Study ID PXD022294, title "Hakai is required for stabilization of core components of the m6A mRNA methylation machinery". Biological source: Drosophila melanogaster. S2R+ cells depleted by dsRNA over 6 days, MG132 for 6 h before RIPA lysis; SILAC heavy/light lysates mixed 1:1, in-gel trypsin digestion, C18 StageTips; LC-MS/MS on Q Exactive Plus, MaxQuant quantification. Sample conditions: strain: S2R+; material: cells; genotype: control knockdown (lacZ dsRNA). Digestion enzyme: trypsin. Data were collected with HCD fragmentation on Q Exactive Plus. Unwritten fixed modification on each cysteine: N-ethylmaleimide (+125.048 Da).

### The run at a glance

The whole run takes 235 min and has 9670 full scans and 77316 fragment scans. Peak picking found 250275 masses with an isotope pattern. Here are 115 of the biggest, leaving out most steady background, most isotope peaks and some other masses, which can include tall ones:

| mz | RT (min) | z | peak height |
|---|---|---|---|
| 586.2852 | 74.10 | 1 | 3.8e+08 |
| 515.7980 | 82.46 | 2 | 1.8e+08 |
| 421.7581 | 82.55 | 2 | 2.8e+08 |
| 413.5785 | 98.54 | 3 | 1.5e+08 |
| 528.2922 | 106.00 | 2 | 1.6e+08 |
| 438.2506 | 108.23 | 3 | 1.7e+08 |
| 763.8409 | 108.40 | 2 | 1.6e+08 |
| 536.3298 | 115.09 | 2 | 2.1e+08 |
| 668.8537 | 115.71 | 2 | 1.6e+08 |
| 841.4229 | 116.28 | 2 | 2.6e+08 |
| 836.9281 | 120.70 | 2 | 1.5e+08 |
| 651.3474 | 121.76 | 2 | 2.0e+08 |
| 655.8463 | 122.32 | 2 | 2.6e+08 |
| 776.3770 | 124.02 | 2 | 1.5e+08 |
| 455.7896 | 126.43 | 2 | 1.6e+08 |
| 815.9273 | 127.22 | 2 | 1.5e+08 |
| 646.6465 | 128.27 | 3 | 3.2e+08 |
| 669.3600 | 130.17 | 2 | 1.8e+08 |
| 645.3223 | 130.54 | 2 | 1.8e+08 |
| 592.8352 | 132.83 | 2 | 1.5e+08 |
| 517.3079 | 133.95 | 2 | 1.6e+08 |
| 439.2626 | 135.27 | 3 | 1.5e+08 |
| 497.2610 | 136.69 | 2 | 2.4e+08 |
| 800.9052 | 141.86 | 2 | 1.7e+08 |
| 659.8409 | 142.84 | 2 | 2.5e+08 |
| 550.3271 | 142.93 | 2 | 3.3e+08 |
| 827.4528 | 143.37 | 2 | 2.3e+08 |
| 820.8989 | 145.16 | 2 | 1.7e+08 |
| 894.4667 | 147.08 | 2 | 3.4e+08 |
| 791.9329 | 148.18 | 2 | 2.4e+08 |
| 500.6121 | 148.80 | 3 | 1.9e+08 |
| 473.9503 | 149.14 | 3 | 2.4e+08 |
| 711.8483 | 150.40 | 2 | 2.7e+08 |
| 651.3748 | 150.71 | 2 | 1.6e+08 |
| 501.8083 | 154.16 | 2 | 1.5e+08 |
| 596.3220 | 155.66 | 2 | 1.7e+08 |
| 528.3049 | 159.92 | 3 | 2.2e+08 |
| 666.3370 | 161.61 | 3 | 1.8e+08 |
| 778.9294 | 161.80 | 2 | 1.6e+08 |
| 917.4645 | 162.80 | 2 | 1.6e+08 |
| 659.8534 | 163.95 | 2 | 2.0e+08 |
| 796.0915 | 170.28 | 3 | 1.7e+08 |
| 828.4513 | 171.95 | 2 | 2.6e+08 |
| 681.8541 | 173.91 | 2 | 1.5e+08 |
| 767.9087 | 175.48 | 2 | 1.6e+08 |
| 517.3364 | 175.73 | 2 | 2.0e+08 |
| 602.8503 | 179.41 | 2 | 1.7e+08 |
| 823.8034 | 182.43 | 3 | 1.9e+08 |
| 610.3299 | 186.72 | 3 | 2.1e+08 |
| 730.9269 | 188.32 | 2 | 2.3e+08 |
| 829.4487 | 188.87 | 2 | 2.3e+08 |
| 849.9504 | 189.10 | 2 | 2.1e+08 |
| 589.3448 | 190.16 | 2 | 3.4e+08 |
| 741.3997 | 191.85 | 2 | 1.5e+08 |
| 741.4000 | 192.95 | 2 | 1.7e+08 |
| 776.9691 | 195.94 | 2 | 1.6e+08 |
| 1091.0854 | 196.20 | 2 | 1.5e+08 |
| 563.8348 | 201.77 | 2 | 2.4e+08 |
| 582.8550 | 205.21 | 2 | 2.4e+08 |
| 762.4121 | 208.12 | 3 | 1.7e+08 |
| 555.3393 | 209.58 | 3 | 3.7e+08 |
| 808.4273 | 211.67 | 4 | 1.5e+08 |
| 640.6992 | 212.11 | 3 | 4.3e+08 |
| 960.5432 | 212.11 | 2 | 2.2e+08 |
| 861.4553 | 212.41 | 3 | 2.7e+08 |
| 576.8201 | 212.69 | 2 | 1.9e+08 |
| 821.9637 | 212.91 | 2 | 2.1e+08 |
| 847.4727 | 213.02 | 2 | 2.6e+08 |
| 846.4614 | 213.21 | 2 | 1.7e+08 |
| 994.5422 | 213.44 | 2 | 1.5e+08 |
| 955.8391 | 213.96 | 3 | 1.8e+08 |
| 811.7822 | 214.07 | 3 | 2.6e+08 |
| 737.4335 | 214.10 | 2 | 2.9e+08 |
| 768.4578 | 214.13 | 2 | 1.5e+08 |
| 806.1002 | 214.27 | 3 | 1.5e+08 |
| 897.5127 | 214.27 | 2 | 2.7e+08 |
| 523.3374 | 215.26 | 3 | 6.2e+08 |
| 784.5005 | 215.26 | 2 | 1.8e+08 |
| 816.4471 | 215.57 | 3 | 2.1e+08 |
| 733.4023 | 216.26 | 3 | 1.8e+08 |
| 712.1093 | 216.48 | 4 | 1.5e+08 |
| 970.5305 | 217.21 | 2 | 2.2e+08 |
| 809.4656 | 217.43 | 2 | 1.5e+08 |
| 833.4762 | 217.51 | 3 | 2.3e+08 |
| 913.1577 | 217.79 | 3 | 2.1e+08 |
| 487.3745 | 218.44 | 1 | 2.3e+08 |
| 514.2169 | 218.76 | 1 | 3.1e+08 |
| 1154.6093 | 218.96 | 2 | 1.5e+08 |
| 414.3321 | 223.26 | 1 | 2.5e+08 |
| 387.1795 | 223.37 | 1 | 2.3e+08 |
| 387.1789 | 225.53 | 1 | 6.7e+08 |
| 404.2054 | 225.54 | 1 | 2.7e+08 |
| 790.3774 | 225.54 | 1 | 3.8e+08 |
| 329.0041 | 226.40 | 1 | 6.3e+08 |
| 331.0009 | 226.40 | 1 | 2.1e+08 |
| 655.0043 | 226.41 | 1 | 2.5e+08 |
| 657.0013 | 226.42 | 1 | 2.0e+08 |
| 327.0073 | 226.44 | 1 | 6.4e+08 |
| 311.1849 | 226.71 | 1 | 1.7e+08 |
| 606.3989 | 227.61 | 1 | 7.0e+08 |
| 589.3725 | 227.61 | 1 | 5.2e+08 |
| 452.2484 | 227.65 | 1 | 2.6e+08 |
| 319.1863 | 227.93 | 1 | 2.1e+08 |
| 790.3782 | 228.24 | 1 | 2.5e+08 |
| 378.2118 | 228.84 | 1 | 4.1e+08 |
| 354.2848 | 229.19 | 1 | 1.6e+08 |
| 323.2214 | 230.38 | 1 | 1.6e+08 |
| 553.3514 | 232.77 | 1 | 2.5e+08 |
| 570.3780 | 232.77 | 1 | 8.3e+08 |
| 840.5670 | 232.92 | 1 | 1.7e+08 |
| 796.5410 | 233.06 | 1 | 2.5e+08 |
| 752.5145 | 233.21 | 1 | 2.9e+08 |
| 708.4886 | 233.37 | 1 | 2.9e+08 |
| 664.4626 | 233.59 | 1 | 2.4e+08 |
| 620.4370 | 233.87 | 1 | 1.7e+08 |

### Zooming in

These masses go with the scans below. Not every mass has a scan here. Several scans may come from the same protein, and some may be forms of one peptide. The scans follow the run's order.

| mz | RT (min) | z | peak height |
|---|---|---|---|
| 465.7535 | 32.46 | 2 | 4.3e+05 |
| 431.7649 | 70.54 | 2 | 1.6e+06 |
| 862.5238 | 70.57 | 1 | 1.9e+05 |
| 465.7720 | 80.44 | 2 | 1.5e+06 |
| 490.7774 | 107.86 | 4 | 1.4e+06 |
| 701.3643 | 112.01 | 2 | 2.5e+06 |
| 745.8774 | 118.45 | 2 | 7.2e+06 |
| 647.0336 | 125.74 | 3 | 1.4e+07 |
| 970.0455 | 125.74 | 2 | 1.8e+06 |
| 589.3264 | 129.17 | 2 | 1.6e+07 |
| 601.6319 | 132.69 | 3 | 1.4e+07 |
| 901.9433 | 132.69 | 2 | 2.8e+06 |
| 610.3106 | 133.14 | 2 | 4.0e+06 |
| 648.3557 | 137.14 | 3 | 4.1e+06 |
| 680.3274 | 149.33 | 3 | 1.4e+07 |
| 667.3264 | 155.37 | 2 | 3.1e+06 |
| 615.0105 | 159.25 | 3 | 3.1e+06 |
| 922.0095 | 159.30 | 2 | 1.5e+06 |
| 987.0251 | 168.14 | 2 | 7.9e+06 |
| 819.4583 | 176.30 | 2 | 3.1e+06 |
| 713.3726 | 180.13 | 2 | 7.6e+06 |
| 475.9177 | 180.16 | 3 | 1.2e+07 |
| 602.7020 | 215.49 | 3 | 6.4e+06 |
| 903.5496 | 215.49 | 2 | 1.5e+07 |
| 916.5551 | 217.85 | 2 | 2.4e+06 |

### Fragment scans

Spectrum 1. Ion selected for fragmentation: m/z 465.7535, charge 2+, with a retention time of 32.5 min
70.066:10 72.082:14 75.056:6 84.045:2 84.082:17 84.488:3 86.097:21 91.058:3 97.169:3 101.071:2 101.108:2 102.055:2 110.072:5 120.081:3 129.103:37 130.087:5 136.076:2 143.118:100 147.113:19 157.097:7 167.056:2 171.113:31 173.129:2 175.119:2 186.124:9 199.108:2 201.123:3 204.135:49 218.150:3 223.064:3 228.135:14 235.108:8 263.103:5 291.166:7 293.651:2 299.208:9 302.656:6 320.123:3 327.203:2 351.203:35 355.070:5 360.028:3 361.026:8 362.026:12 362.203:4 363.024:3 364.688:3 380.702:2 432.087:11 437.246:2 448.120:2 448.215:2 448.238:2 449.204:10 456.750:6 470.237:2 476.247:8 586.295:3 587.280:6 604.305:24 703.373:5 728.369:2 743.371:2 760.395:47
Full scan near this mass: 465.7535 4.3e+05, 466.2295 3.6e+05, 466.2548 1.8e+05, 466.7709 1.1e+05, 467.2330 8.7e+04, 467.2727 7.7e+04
Assignments:
147.113 → y1
204.135 → y2
291.166 → y3
362.203 → y4
476.247 → y5
604.305 → y6
302.656 → y6²⁺
703.373 → y7
760.395 → y8
380.702 → y8²⁺
437.246 → y9²⁺
171.113 → b2
228.135 → b3
327.203 → b4
129.103 → y1-H2O
130.087 → y1-NH3
186.124 → y2-H2O
586.295 → y6-H2O
587.280 → y6-NH3
293.651 → y6-H2O²⁺
743.371 → y8-NH3
143.118 → a2
299.208 → a4
456.750 → parent-H2O²⁺
157.097 → int GV
72.082 → Imm-V
84.045 → Imm-Q-NH3
84.082 → Imm-K-NH3
86.097 → Imm-L/I
101.071 → Imm-Q
101.108 → Imm-K
Candidates, best first: {"GIGVQNASGK": "high, 99%"}

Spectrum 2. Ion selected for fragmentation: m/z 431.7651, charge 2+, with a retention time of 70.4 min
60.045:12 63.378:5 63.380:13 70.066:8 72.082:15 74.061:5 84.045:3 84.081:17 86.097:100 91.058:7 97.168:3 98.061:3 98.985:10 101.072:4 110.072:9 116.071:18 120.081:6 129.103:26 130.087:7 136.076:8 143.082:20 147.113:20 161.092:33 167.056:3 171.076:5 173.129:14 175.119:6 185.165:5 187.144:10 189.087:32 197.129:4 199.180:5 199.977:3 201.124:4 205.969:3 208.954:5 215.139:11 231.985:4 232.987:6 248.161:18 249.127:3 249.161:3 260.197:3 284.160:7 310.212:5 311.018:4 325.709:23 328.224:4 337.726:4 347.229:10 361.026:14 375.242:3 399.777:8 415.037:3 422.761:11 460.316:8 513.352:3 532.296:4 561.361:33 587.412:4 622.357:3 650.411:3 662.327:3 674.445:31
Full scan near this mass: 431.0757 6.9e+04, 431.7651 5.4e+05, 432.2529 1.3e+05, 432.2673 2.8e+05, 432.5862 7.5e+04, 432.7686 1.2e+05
Assignments:
147.113 → y1
248.161 → y2
347.229 → y3
460.316 → y4
561.361 → y5
674.445 → y6
337.726 → y6²⁺
189.087 → b2
129.103 → y1-H2O
130.087 → y1-NH3
171.076 → b2-H2O
284.160 → b3-H2O
60.045 → a1
161.092 → a2
422.761 → parent-H2O²⁺
173.129 → int VT-CO
187.144 → int TI-CO
197.129 → int TI-H2O
201.124 → int VT
215.139 → int TI
310.212 → int ITI-H2O
328.224 → int ITI
72.082 → Imm-V
74.061 → Imm-T
84.081 → Imm-K-NH3
86.097 → Imm-L/I
Candidates, best first: {"STITIVTK": "high, 99%"}

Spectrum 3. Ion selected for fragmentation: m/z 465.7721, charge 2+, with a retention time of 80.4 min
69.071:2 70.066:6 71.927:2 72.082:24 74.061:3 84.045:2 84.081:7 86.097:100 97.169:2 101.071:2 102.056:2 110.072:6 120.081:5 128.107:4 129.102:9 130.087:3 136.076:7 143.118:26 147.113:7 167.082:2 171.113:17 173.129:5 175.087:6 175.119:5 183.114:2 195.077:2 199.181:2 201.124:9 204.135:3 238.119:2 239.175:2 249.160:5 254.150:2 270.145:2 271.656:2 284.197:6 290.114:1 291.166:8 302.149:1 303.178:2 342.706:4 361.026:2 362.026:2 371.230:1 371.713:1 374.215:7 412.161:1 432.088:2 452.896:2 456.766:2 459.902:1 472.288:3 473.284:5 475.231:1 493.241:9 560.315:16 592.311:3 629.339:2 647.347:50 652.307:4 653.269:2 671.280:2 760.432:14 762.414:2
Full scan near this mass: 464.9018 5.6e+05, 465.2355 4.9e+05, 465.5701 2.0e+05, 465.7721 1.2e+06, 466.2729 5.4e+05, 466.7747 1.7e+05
Assignments:
175.119 → y1
303.178 → y2
374.215 → y3
473.284 → y4
560.315 → y5
647.347 → y6
760.432 → y7
171.113 → b2
284.197 → b3
371.230 → b4
271.656 → y5-H2O²⁺
629.339 → y6-H2O
371.713 → y7-H2O²⁺
143.118 → a2
456.766 → parent-H2O²⁺
173.129 → int IS-CO
183.114 → int IS-H2O
201.124 → int IS
72.082 → Imm-V
84.045 → Imm-Q-NH3
86.097 → Imm-L/I
101.071 → Imm-Q
Candidates, best first: {"GLISSVAQR": "high, 99%"}

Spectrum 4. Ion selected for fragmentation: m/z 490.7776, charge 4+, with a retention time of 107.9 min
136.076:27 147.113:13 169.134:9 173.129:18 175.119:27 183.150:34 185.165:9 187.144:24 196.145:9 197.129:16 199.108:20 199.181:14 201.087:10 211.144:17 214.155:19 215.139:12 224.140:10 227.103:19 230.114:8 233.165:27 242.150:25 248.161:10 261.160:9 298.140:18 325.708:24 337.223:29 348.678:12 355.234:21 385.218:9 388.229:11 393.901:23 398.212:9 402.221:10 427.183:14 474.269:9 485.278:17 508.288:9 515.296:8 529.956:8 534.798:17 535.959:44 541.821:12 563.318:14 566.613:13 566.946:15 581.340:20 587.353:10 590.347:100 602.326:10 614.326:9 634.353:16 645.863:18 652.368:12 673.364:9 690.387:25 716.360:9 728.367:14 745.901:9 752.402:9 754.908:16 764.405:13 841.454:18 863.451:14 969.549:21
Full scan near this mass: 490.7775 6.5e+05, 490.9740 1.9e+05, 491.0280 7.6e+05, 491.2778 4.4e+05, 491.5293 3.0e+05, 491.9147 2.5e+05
Assignments:
147.113 → y1
248.161 → y2
385.218 → y3
614.326 → y5
728.367 → y6
841.454 → y7
969.549 → y8
485.278 → y8²⁺
541.821 → y9²⁺
590.347 → y10²⁺
393.901 → y10³⁺
690.387 → y12²⁺
754.908 → y13²⁺
535.959 → y14³⁺
402.221 → y14⁴⁺
242.150 → b2
355.234 → b3
652.368 → b6
645.863 → y11-H2O²⁺
745.901 → y13-H2O²⁺
224.140 → b2-H2O
337.223 → b3-H2O
563.318 → b5-H2O
634.353 → b6-H2O
214.155 → a2
183.150 → int IP-CO
199.108 → int PE-CO
201.087 → int EA
211.144 → int IP
227.103 → int PE
230.114 → int TQ
298.140 → int PEA
427.183 → int PEAE
Candidates, best first: {"QIIPEAEPIKLNTQHTK": "high, 99%"}

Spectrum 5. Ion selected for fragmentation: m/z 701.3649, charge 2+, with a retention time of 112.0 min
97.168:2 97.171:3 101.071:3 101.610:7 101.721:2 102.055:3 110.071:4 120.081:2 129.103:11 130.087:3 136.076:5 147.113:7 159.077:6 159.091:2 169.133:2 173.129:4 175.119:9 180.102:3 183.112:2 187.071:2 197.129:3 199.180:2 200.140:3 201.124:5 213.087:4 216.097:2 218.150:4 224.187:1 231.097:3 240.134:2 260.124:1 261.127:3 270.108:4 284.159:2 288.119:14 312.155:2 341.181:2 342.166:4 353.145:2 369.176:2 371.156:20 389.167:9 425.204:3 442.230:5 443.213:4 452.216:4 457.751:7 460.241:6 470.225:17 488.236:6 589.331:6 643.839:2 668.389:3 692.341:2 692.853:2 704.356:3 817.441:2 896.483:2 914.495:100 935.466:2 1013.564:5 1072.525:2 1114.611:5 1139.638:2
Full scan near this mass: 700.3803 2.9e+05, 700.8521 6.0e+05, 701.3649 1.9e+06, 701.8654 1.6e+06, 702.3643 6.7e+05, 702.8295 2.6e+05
Assignments:
175.119 → y1
589.331 → y5
704.356 → y6
817.441 → y7
914.495 → y8
457.751 → y8²⁺
1013.564 → y9
1114.611 → y10
159.077 → b2
288.119 → b3
389.167 → b4
488.236 → b5
896.483 → y8-H2O
270.108 → b3-H2O
371.156 → b4-H2O
470.225 → b5-H2O
260.124 → a3
460.241 → a5
692.853 → parent-NH3²⁺
169.133 → int VP-CO
173.129 → int TV-CO
183.112 → int TV-H2O
187.071 → int GE
197.129 → int VP
201.124 → int TV
213.087 → int ET-H2O
231.097 → int ET
102.055 → Imm-E
Candidates, best first: {"TGETVPLDTAIER": "high, 99%"}

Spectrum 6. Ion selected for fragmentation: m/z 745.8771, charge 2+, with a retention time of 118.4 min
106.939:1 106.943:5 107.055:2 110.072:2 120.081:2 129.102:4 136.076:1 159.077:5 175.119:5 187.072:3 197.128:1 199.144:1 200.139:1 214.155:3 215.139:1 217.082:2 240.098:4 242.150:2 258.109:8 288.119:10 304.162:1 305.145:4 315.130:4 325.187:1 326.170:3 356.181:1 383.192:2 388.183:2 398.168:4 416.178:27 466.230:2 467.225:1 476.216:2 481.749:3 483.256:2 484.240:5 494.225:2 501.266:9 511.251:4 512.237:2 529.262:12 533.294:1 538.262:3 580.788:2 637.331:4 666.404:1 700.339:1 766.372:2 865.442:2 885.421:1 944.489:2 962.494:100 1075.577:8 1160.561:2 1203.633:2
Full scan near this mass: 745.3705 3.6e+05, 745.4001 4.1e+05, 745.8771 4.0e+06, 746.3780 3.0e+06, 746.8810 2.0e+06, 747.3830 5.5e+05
Assignments:
175.119 → y1
304.162 → y2
467.225 → y3
538.262 → y4
637.331 → y5
766.372 → y6
865.442 → y7
962.494 → y8
481.749 → y8²⁺
1075.577 → y9
1203.633 → y10
159.077 → b2
288.119 → b3
416.178 → b4
529.262 → b5
944.489 → y8-H2O
398.168 → b4-H2O
511.251 → b5-H2O
512.237 → b5-NH3
388.183 → a4
501.266 → a5
187.072 → int GE
197.128 → int PV
214.155 → int QI-CO
240.098 → int EQ-H2O
242.150 → int QI
258.109 → int EQ
315.130 → int GEQ
326.170 → int PVE
136.076 → Imm-Y
Candidates, best first: {"TGEQIPVEVAYER": "high, 99%"}

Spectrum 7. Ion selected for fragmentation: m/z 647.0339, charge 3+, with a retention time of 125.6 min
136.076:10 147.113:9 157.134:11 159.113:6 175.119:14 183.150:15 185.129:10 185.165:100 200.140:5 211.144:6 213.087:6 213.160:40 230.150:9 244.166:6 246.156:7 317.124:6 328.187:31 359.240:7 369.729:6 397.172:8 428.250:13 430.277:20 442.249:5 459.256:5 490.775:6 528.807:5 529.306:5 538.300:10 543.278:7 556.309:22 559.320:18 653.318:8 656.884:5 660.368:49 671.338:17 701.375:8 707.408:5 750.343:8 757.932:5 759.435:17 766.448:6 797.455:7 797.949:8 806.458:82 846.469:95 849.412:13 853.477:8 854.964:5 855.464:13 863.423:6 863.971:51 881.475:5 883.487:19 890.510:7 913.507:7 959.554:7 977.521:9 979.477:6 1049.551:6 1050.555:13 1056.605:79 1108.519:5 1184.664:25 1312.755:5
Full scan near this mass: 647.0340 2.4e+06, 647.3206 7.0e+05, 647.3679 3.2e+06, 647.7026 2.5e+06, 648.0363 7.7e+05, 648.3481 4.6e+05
Assignments:
175.119 → y1
246.156 → y2
359.240 → y3
430.277 → y4
559.320 → y5
660.368 → y6
759.435 → y7
846.469 → y8
959.554 → y9
1056.605 → y10
528.807 → y10²⁺
1184.664 → y11
1312.755 → y12
656.884 → y12²⁺
707.408 → y13²⁺
757.932 → y14²⁺
806.458 → y15²⁺
863.971 → y16²⁺
913.507 → y17²⁺
213.160 → b2
328.187 → b3
883.487 → b8
442.249 → b8²⁺
490.775 → b9²⁺
797.455 → y15-H2O²⁺
797.949 → y15-NH3²⁺
854.964 → y16-H2O²⁺
855.464 → y16-NH3²⁺
185.165 → a2
157.134 → int AI-CO
183.150 → int PI-CO
185.129 → int AI
211.144 → int PI
213.087 → int DP
230.150 → int TK
428.250 → int PTTK
459.256 → int TTKQ
556.309 → int PTTKQ
529.306 → y10²⁺+i
Candidates, best first: {"IVDPTTKQPISVTEAIAR": "high, 99%"}

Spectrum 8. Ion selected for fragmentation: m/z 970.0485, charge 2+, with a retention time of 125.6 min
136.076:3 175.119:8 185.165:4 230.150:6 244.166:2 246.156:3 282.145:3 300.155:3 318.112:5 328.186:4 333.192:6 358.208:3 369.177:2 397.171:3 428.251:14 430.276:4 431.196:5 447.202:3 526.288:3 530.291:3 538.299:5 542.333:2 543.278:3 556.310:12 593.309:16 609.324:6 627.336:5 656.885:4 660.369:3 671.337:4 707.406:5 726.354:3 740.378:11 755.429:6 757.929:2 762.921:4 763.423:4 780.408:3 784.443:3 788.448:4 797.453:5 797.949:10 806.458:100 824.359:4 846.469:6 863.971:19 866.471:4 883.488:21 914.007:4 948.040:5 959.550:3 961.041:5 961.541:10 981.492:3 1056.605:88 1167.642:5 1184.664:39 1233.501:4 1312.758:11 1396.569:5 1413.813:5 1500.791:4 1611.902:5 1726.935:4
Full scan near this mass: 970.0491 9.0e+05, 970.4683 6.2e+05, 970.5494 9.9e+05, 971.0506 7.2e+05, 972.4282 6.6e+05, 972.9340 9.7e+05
Same neutral mass as scan 7, in a different charge state and at about the same time. Shared peaks include scan 7's y10, y11, y12, y12²⁺, y13²⁺, y14²⁺, y15²⁺ and y16²⁺.
Assignments:
175.119 → y1
246.156 → y2
430.276 → y4
660.369 → y6
846.469 → y8
959.550 → y9
1056.605 → y10
1184.664 → y11
1312.758 → y12
656.885 → y12²⁺
1413.813 → y13
707.406 → y13²⁺
757.929 → y14²⁺
1611.902 → y15
806.458 → y15²⁺
1726.935 → y16
863.971 → y16²⁺
328.186 → b3
526.288 → b5
627.336 → b6
755.429 → b7
883.488 → b8
1167.642 → y11-NH3
797.453 → y15-H2O²⁺
797.949 → y15-NH3²⁺
609.324 → b6-H2O
866.471 → b8-NH3
185.165 → a2
961.041 → parent-H2O²⁺
961.541 → parent-NH3²⁺
230.150 → int TK
282.145 → int PTT-H2O
300.155 → int PTT
358.208 → int TKQ
428.251 → int PTTK
556.310 → int PTTKQ
Candidates, best first: {"IVDPTTKQPISVTEAIAR": "high, 99%"}

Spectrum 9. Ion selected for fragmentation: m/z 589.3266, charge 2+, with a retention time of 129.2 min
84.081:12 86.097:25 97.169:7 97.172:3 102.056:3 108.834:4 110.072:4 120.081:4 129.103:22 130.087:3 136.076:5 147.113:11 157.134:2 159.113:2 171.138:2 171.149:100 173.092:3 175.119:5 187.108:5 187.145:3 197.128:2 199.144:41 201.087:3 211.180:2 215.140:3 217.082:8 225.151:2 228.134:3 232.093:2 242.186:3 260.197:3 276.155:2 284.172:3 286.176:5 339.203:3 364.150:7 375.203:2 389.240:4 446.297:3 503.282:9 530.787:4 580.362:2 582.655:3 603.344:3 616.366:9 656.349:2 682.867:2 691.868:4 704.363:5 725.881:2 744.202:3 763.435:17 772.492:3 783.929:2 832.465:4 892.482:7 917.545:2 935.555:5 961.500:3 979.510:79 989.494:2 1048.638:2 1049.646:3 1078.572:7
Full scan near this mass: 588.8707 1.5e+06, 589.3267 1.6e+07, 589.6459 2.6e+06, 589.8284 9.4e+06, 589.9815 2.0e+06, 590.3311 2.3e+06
Assignments:
147.113 → y1
276.155 → y2
389.240 → y3
503.282 → y4
616.366 → y5
763.435 → y6
892.482 → y7
979.510 → y8
1078.572 → y9
199.144 → b2
286.176 → b3
129.103 → y1-H2O
130.087 → y1-NH3
961.500 → y8-H2O
530.787 → y9-H2O²⁺
171.149 → a2
159.113 → int VS-CO
187.108 → int VS
217.082 → int SE
228.134 → int IN
364.150 → int SEF
375.203 → int FIN
84.081 → Imm-K-NH3
86.097 → Imm-L/I
102.056 → Imm-E
120.081 → Imm-F
Candidates, best first: {"VVSEFINLEK": "high, 99%"}

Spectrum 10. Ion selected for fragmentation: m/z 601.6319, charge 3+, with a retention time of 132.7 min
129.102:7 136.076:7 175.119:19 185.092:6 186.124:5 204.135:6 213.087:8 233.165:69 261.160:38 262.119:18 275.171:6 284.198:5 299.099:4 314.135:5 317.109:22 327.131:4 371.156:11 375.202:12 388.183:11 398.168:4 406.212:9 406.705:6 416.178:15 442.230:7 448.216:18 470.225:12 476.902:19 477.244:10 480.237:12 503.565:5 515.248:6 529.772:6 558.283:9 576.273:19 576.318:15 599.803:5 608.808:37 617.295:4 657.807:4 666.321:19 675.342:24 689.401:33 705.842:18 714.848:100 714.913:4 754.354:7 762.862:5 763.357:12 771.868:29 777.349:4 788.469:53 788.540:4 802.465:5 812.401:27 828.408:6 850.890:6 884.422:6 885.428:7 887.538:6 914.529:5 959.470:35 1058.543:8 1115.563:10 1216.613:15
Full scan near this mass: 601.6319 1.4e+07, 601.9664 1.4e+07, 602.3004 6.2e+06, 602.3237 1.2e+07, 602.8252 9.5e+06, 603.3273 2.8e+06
Assignments:
175.119 → y1
448.216 → y4
576.273 → y5
675.342 → y6
812.401 → y7
406.705 → y7²⁺
959.470 → y8
480.237 → y8²⁺
1058.543 → y9
529.772 → y9²⁺
1115.563 → y10
558.283 → y10²⁺
1216.613 → y11
608.808 → y11²⁺
666.321 → y12²⁺
714.848 → y13²⁺
476.902 → y13³⁺
771.868 → y14²⁺
261.160 → b2
375.202 → b3
599.803 → y11-H2O²⁺
657.807 → y12-NH3²⁺
705.842 → y13-H2O²⁺
762.862 → y14-H2O²⁺
763.357 → y14-NH3²⁺
233.165 → a2
185.092 → int PD-CO
213.087 → int PD
262.119 → int FN
314.135 → int PDT
327.131 → int NPD
371.156 → int PDTG
470.225 → int PDTGV
617.295 → int PDTGVF
Candidates, best first: {"LFNPDTGVFHVQGTDR": "high, 99%"}

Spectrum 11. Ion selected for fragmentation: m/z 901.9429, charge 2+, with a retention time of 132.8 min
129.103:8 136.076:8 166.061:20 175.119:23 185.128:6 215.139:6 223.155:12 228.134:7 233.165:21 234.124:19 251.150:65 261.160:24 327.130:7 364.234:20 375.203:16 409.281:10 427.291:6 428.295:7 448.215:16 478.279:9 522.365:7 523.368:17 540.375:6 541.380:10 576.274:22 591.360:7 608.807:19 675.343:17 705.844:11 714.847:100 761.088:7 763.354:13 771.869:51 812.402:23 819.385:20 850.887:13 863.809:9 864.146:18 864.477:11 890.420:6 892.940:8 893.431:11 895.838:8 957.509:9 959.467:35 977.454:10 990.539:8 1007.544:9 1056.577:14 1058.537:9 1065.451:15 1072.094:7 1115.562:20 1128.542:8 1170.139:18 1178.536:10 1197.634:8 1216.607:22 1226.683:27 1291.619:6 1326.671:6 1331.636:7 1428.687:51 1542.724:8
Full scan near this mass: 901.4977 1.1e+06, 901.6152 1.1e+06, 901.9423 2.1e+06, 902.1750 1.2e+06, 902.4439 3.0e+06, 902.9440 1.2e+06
Same neutral mass as scan 10, in a different charge state and at about the same time. Shared peaks include that scan's y7, y8, y9, y10, y11, y11²⁺, y13²⁺ and y14²⁺.
Assignments:
175.119 → y1
448.215 → y4
576.274 → y5
675.343 → y6
812.402 → y7
959.467 → y8
1058.537 → y9
1115.562 → y10
1216.607 → y11
608.807 → y11²⁺
1331.636 → y12
1428.687 → y13
714.847 → y13²⁺
1542.724 → y14
771.869 → y14²⁺
261.160 → b2
375.203 → b3
1128.542 → b10
705.844 → y13-H2O²⁺
763.354 → y14-NH3²⁺
233.165 → a2
892.940 → parent-H2O²⁺
893.431 → parent-NH3²⁺
228.134 → int VQ
327.130 → int NPD
Candidates, best first: {"LFNPDTGVFHVQGTDR": "high, 99%"}

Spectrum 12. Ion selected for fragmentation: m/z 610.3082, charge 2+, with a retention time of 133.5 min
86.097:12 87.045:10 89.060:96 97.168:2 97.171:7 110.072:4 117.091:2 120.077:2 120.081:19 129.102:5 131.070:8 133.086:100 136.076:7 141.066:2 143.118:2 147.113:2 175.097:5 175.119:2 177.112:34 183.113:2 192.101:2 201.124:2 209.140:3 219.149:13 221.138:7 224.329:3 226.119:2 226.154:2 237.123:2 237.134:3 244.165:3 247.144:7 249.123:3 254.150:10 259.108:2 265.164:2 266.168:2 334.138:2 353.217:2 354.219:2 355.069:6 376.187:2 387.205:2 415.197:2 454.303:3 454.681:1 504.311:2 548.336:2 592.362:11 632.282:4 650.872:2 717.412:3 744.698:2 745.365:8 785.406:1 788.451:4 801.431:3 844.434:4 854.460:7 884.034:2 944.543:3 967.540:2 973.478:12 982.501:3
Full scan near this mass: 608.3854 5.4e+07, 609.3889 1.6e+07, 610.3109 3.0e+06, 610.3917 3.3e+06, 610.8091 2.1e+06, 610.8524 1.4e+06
Assignments:
175.119 → y1
632.282 → y4
745.365 → y5
844.434 → y6
973.478 → y7
247.144 → b2
376.187 → b3
219.149 → a2
86.097 → Imm-L/I
120.081 → Imm-F
Candidates, best first: {"FVEVLTCQR": "high, 98%"}
Probable co-eluting peptide: EFGVAGIGTIEK [z=2] - y1 147.113, b3 334.138, y7 717.412, y8 788.451, y10 944.543

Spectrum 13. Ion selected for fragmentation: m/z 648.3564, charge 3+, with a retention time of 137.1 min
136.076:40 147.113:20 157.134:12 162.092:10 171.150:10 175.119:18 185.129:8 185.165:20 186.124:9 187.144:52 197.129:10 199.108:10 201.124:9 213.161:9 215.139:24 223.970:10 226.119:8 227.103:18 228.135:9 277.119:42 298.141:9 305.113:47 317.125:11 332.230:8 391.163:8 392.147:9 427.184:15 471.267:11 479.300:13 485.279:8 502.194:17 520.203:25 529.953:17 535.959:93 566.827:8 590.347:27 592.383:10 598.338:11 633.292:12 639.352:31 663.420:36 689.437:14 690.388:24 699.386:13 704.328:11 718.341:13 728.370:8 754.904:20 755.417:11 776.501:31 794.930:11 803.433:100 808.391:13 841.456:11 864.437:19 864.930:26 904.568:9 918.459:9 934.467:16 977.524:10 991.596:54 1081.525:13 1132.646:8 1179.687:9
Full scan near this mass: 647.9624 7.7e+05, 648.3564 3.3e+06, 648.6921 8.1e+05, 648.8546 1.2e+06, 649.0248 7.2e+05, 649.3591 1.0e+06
Against scan 4, the neutral mass is about 17.03 Da lighter. Recurring here: scan 4's y1, y6, y7, y8²⁺, y10²⁺, y12²⁺, y13²⁺ and y14³⁺.
Assignments:
147.113 → y1
728.370 → y6
841.456 → y7
485.279 → y8²⁺
1179.687 → y10
590.347 → y10²⁺
690.388 → y12²⁺
754.904 → y13²⁺
803.433 → y14²⁺
535.959 → y14³⁺
794.930 → y14-NH3²⁺
197.129 → a2
298.141 → int PEA
427.184 → int PEAE
Candidates, best first: {"(-17.03)-QIIPEAEPIKLNTQHTK": "high, 99%"}

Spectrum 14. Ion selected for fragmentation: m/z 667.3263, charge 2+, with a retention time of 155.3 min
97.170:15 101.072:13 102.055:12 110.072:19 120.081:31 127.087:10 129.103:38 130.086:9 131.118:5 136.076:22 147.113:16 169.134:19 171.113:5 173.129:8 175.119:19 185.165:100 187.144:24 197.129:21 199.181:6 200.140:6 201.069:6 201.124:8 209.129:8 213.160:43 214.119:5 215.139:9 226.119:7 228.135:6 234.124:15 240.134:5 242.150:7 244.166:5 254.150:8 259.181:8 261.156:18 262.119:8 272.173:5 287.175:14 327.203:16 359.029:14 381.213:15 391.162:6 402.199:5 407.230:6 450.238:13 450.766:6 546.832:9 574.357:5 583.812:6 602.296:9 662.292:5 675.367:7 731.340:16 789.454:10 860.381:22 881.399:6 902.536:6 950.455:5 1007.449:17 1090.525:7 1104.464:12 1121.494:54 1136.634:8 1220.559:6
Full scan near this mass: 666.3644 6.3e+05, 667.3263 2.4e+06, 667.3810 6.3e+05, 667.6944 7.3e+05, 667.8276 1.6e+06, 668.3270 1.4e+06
Assignments:
147.113 → y1
261.156 → y2
602.296 → y4
731.340 → y5
860.381 → y6
1007.449 → y7
1121.494 → y8
1220.559 → y9
213.160 → b2
327.203 → b3
129.103 → y1-H2O
130.086 → y1-NH3
1104.464 → y8-NH3
185.165 → a2
200.140 → int IN-CO
214.119 → int VN
228.135 → int IN
234.124 → int NF-CO
262.119 → int NF
391.162 → int NFE
102.055 → Imm-E
120.081 → Imm-F
Candidates, best first: {"LVNFEECINK": "high, 99%"}

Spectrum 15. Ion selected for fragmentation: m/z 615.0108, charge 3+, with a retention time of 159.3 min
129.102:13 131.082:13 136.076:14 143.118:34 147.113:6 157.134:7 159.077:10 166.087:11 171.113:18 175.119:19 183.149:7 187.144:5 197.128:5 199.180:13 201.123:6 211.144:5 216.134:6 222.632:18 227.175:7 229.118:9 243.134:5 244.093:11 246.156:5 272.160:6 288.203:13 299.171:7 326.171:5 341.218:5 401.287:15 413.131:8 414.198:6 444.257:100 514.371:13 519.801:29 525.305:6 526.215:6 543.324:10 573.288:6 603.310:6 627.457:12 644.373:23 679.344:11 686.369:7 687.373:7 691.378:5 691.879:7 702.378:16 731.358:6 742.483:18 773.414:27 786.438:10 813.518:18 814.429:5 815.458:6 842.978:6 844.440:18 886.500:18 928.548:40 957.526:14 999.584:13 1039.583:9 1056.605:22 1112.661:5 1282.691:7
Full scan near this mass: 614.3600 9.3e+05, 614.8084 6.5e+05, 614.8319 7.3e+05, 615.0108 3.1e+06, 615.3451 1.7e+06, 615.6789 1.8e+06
Assignments:
175.119 → y1
444.257 → y4
222.632 → y4²⁺
543.324 → y5
644.373 → y6
773.414 → y7
886.500 → y8
999.584 → y9
1112.661 → y10
786.438 → y14²⁺
842.978 → y15²⁺
159.077 → b2
272.160 → b3
731.358 → b7
844.440 → b8
957.526 → b9
1282.691 → b12-H2O
691.378 → b13-H2O²⁺
691.879 → b13-NH3²⁺
131.082 → a2
197.128 → int VP
199.180 → int II-CO
201.123 → int TV
216.134 → int SK
227.175 → int II
229.118 → int ID
243.134 → int LE
Candidates, best first: {"SAIDESKIILETVPATR": "high, 99%"}
Probable co-eluting peptide: AVQDADLLLLR [z=2] - b2 171.113, y2 288.203, b3 299.171, y3 401.287, b4 414.198, y4 514.371, y5 627.457, y6 742.483, y7 813.518, y8 928.548, y9 1056.605

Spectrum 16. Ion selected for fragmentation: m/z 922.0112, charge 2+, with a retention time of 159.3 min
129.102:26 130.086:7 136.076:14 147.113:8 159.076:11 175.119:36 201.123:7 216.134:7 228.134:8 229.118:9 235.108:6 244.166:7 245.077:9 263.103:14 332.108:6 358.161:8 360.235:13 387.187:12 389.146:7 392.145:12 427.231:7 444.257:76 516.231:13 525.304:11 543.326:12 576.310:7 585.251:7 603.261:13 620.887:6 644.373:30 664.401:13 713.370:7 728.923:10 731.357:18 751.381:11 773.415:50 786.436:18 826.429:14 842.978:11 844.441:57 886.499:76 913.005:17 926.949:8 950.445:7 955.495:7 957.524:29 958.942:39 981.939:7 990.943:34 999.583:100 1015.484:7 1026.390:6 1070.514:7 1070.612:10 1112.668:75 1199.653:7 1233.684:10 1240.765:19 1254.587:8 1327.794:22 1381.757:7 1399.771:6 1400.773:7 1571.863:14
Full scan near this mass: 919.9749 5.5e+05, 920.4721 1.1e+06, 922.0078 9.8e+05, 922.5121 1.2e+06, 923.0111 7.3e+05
The same neutral mass as scan 15, at another charge and at about the same time. Recurring here: that scan's y5, y6, y7, y8, y9, y10, y14²⁺ and y15²⁺.
Assignments:
175.119 → y1
444.257 → y4
543.326 → y5
644.373 → y6
773.415 → y7
886.499 → y8
999.583 → y9
1112.668 → y10
1240.765 → y11
620.887 → y11²⁺
1327.794 → y12
664.401 → y12²⁺
728.923 → y13²⁺
1571.863 → y14
786.436 → y14²⁺
842.978 → y15²⁺
159.076 → b2
387.187 → b4
516.231 → b5
603.261 → b6
731.357 → b7
844.441 → b8
957.524 → b9
1070.612 → b10
1199.653 → b11
1399.771 → b13
427.231 → y4-NH3
585.251 → b6-H2O
826.429 → b8-H2O
1381.757 → b13-H2O
244.166 → a3
913.005 → parent-H2O²⁺
201.123 → int TV
216.134 → int SK
229.118 → int ID
245.077 → int DE
332.108 → int DES
358.161 → int IDE
1400.773 → b13+i
Candidates, best first: {"SAIDESKIILETVPATR": "high, 99%"}

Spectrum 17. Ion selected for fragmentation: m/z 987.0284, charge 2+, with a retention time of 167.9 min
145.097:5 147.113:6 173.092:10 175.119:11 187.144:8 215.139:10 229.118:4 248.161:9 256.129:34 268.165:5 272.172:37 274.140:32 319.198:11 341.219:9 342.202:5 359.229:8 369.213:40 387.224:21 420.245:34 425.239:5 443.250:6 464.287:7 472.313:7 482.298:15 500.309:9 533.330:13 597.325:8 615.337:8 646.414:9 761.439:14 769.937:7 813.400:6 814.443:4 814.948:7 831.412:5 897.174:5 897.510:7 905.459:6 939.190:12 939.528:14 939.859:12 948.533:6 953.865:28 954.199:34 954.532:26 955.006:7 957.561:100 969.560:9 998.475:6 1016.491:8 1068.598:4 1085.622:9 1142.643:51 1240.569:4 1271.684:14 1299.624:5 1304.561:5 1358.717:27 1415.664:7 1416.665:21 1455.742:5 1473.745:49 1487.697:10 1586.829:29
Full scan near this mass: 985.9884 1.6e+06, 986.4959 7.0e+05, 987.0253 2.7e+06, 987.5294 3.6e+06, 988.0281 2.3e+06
Assignments:
147.113 → y1
248.161 → y2
319.198 → y3
420.245 → y4
533.330 → y5
646.414 → y6
761.439 → y7
957.561 → y9
1085.622 → y10
1142.643 → y11
1271.684 → y12
1358.717 → y13
1473.745 → y14
1586.829 → y15
173.092 → b2
274.140 → b3
387.224 → b4
500.309 → b5
615.337 → b6
831.412 → b8
1016.491 → b10
1068.598 → y10-NH3
1455.742 → y14-H2O
256.129 → b3-H2O
369.213 → b4-H2O
482.298 → b5-H2O
597.325 → b6-H2O
813.400 → b8-H2O
998.475 → b10-H2O
145.097 → a2
359.229 → a4
472.313 → a5
187.144 → int TI-CO
215.139 → int TI
229.118 → int LD
342.202 → int ILD
425.239 → int PVDL
443.250 → int TILD
Candidates, best first: {"TATILDSEGQPVDLITATK": "high, 99%"}

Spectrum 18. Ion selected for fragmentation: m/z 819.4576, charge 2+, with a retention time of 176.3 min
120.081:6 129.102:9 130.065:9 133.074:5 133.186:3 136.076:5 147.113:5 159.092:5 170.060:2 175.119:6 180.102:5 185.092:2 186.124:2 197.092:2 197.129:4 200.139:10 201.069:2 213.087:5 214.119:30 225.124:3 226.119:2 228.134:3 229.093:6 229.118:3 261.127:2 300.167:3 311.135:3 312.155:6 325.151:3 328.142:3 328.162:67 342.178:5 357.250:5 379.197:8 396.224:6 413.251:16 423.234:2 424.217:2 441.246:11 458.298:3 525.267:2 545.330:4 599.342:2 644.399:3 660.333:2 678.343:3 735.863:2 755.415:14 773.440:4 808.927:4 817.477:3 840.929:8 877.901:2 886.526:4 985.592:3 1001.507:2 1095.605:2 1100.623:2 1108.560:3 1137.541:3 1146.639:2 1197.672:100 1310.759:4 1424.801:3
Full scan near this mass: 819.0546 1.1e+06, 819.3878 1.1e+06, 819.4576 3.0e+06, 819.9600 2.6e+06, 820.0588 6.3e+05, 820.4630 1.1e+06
Assignments:
147.113 → y1
357.250 → y3
458.298 → y4
545.330 → y5
644.399 → y6
773.440 → y7
886.526 → y8
985.592 → y9
1100.623 → y10
1197.672 → y11
599.342 → y11²⁺
1310.759 → y12
1424.801 → y13
214.119 → b2
328.162 → b3
441.246 → b4
129.102 → y1-H2O
197.092 → b2-NH3
311.135 → b3-NH3
423.234 → b4-H2O
424.217 → b4-NH3
186.124 → a2
300.167 → a3
413.251 → a4
185.092 → int PD-CO
200.139 → int NI-CO
213.087 → int PD
228.134 → int NI
229.093 → int NN
229.118 → int EV
312.155 → int PDV
342.178 → int NNI
Candidates, best first: {"VNNIPDVLEVSTPLK": "high, 99%"}

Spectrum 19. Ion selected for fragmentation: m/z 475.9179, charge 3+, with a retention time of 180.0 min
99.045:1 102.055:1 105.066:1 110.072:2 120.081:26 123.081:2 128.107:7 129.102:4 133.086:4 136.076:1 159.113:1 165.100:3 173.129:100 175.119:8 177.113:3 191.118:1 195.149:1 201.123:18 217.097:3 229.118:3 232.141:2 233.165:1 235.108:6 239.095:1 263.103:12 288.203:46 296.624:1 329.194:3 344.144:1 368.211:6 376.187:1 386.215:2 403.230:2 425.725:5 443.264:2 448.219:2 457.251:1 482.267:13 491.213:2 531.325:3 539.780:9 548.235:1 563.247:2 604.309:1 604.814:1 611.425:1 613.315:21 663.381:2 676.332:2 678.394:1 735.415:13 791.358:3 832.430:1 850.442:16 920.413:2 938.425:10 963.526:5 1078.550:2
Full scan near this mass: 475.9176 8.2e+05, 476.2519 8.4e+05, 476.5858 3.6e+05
Assignments:
175.119 → y1
288.203 → y2
403.230 → y3
531.325 → y4
678.394 → y5
735.415 → y6
368.211 → y6²⁺
850.442 → y7
425.725 → y7²⁺
963.526 → y8
482.267 → y8²⁺
1078.550 → y9
539.780 → y9²⁺
613.315 → y10²⁺
201.123 → b2
832.430 → y7-H2O
604.309 → y10-H2O²⁺
173.129 → a2
229.118 → int DI
235.108 → int FD-CO
263.103 → int FD
344.144 → int DID
376.187 → int IFD
448.219 → int DGFK
491.213 → int FDID
120.081 → Imm-F
604.814 → y10-H2O²⁺+i
Candidates, best first: {"SIFDIDGFKDLR": "high, 99%"}

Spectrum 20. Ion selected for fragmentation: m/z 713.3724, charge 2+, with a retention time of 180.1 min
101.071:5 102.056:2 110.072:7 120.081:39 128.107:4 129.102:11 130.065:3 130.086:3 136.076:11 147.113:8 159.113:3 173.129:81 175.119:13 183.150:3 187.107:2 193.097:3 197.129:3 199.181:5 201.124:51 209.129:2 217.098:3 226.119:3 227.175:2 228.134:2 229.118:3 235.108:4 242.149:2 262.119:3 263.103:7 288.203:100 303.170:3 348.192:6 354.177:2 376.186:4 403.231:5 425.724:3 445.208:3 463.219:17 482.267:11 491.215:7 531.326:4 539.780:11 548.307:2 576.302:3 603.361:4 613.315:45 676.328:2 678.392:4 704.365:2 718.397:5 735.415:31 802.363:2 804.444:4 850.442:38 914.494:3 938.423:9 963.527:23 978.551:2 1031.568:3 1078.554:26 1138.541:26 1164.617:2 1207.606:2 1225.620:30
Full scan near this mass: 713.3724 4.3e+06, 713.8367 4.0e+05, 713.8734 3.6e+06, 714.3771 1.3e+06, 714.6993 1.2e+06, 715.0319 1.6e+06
The same neutral mass as scan 19, at another charge and at about the same time. Shared peaks include that scan's y6, y7, y7²⁺, y8, y8²⁺, y9, y9²⁺ and y10²⁺.
Assignments:
175.119 → y1
288.203 → y2
403.231 → y3
531.326 → y4
678.392 → y5
735.415 → y6
850.442 → y7
425.724 → y7²⁺
963.527 → y8
482.267 → y8²⁺
1078.554 → y9
539.780 → y9²⁺
1225.620 → y10
613.315 → y10²⁺
201.124 → b2
348.192 → b3
463.219 → b4
576.302 → b5
1138.541 → b10
1207.606 → y10-H2O
445.208 → b4-H2O
173.129 → a2
548.307 → a5
704.365 → parent-H2O²⁺
229.118 → int DI
235.108 → int FD-CO
263.103 → int FD
376.186 → int IFD
491.215 → int FDID
120.081 → Imm-F
Candidates, best first: {"SIFDIDGFKDLR": "high, 99%"}

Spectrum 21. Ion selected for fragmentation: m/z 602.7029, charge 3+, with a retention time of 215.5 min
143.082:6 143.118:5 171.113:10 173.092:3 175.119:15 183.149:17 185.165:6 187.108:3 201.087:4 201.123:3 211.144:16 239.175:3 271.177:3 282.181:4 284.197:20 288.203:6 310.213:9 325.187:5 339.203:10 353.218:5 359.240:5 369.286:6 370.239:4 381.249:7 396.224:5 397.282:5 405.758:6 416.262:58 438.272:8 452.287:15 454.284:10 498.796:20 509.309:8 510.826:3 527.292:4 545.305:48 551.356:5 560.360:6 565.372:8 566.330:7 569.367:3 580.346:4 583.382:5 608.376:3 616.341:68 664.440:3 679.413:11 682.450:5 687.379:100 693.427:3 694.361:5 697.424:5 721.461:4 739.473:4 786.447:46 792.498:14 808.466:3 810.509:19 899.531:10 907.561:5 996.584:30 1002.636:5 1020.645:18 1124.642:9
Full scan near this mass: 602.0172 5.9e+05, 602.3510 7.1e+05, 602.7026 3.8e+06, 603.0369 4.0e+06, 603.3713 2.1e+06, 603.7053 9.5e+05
Assignments:
175.119 → y1
288.203 → y2
359.240 → y3
416.262 → y4
545.305 → y5
616.341 → y6
687.379 → y7
786.447 → y8
899.531 → y9
996.584 → y10
498.796 → y10²⁺
1124.642 → y12
171.113 → b2
284.197 → b3
397.282 → b4
583.382 → b6
682.450 → b7
739.473 → b8
810.509 → b9
907.561 → b10
1020.645 → b11
271.177 → y2-NH3
527.292 → y5-H2O
565.372 → b6-H2O
664.440 → b7-H2O
721.461 → b8-H2O
792.498 → b9-H2O
1002.636 → b11-H2O
143.118 → a2
369.286 → a4
143.082 → int AA
173.092 → int AE-CO
183.149 → int PL-CO
187.108 → int SV
201.087 → int AE
201.123 → int LS
211.144 → int PL
282.181 → int APL
310.213 → int PLV
325.187 → int VGAP
339.203 → int GAPL
381.249 → int APLV
452.287 → int PLVAA
Candidates, best first: {"LGLLSVVGAPLVAAEGALR": "fairly high, 90%"}

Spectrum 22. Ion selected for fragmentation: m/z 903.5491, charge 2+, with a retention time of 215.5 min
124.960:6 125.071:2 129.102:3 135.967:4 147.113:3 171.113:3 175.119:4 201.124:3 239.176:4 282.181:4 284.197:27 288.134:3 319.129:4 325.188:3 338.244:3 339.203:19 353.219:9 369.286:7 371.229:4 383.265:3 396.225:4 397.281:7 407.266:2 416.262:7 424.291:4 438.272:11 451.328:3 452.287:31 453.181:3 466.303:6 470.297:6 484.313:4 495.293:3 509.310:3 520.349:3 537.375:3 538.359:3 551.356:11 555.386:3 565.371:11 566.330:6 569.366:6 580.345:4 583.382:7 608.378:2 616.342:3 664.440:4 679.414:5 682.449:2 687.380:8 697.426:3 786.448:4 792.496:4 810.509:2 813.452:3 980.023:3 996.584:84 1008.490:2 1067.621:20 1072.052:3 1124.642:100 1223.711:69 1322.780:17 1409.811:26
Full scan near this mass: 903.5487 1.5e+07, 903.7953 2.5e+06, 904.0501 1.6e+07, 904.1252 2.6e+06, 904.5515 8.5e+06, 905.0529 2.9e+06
The same neutral mass as scan 21, in a different charge state and at about the same time. Recurring here: that scan's b9, y1, y4, y6, y7, y8, y10 and y12.
Assignments:
175.119 → y1
416.262 → y4
616.342 → y6
687.380 → y7
786.448 → y8
996.584 → y10
1067.621 → y11
1124.642 → y12
1223.711 → y13
1322.780 → y14
1409.811 → y15
171.113 → b2
284.197 → b3
397.281 → b4
484.313 → b5
583.382 → b6
682.449 → b7
810.509 → b9
466.303 → b5-H2O
565.371 → b6-H2O
664.440 → b7-H2O
792.496 → b9-H2O
369.286 → a4
555.386 → a6
201.124 → int LS
282.181 → int APL
325.188 → int VGAP
339.203 → int GAPL
371.229 → int GLLS
452.287 → int PLVAA
Candidates, best first: {"LGLLSVVGAPLVAAEGALR": "high, 99%"}

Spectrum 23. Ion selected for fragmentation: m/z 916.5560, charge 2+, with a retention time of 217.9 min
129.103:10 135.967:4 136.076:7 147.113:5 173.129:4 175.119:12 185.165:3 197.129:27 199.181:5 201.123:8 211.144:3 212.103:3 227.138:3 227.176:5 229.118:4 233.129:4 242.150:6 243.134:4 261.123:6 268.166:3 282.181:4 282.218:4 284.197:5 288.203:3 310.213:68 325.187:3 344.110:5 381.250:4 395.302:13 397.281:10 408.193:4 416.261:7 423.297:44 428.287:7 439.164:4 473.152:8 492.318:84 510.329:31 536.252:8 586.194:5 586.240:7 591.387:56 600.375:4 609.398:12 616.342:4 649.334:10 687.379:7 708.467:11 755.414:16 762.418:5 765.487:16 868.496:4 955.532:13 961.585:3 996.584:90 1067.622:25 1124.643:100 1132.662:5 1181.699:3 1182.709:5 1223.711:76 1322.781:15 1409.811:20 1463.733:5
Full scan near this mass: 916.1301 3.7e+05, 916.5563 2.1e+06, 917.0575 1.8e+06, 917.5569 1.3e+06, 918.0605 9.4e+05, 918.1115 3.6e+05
Compared with scan 21, the neutral mass is about 26.01 Da heavier. Recurring here: scan 21's y1, y2, y4, y6, y7, y10 and y12. Moved by the same mass: scan 21's b2 to 197.129, b3 to 310.213, b4 to 423.297, b6 to 609.398, b7 to 708.467.
Assignments:
175.119 → y1
288.203 → y2
416.261 → y4
616.342 → y6
687.379 → y7
996.584 → y10
1067.622 → y11
1124.643 → y12
1223.711 → y13
1322.781 → y14
1409.811 → y15
197.129 → b2
310.213 → b3
423.297 → b4
510.329 → b5
609.398 → b6
708.467 → b7
765.487 → b8
492.318 → b5-H2O
591.387 → b6-H2O
282.218 → a3
395.302 → a4
173.129 → int LS-CO
199.181 → int LL-CO
201.123 → int LS
211.144 → int PL
227.176 → int LL
242.150 → int VAA
282.181 → int APL
284.197 → int GLL
325.187 → int VGAP
381.250 → int APLV
Candidates, best first: {"(+26.02)-LGLLSVVGAPLVAAEGALR": "fairly high, 90%"}

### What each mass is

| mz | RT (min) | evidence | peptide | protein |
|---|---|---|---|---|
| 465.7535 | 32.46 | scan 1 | GIGVQNASGK | shot |
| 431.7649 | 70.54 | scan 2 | STITIVTK | shot |
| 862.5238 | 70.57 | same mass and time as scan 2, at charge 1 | STITIVTK | shot |
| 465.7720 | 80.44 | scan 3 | GLISSVAQR | shot |
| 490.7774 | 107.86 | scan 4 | QIIPEAEPIKLNTQHTK | shot |
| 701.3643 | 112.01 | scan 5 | TGETVPLDTAIER | shot |
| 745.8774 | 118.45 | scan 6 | TGEQIPVEVAYER | shot |
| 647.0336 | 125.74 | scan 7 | IVDPTTKQPISVTEAIAR | shot |
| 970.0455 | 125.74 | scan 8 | IVDPTTKQPISVTEAIAR | shot |
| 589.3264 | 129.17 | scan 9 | VVSEFINLEK | shot |
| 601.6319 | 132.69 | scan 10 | LFNPDTGVFHVQGTDR | shot |
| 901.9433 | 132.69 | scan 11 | LFNPDTGVFHVQGTDR | shot |
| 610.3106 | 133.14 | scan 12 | FVEVLTCQR | shot |
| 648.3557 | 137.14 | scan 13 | (-17.03)-QIIPEAEPIKLNTQHTK | shot |
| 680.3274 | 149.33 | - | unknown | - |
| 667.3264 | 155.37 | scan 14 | LVNFEECINK | shot |
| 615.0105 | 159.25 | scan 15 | SAIDESKIILETVPATR | shot |
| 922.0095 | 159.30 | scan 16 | SAIDESKIILETVPATR | shot |
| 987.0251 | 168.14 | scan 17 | TATILDSEGQPVDLITATK | shot |
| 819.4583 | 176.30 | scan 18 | VNNIPDVLEVSTPLK | shot |
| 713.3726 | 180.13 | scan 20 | SIFDIDGFKDLR | shot |
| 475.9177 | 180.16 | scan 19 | SIFDIDGFKDLR | shot |
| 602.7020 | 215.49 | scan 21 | LGLLSVVGAPLVAAEGALR | shot |
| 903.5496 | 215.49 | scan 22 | LGLLSVVGAPLVAAEGALR | shot |
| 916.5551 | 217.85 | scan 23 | (+26.02)-LGLLSVVGAPLVAAEGALR | shot |

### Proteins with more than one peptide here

- Scans 1, 2, 3, 4, 5, 6, 7, 8, 9, 10, 11, 12, 13, 14, 15, 16, 17, 18, 19, 20, 21, 22 and 23: 16 peptides of Short stop, isoform H (shot, A1Z9J3). These scans cover residues 1848-1868, 1923-1932, 1957-1969, 2073-2097, 2117-2126, 2157-2182, 2230-2246, 2259-2273, 2279-2287, 2337-2354, 2361-2398 and 2408-2420 of its 8805 residues.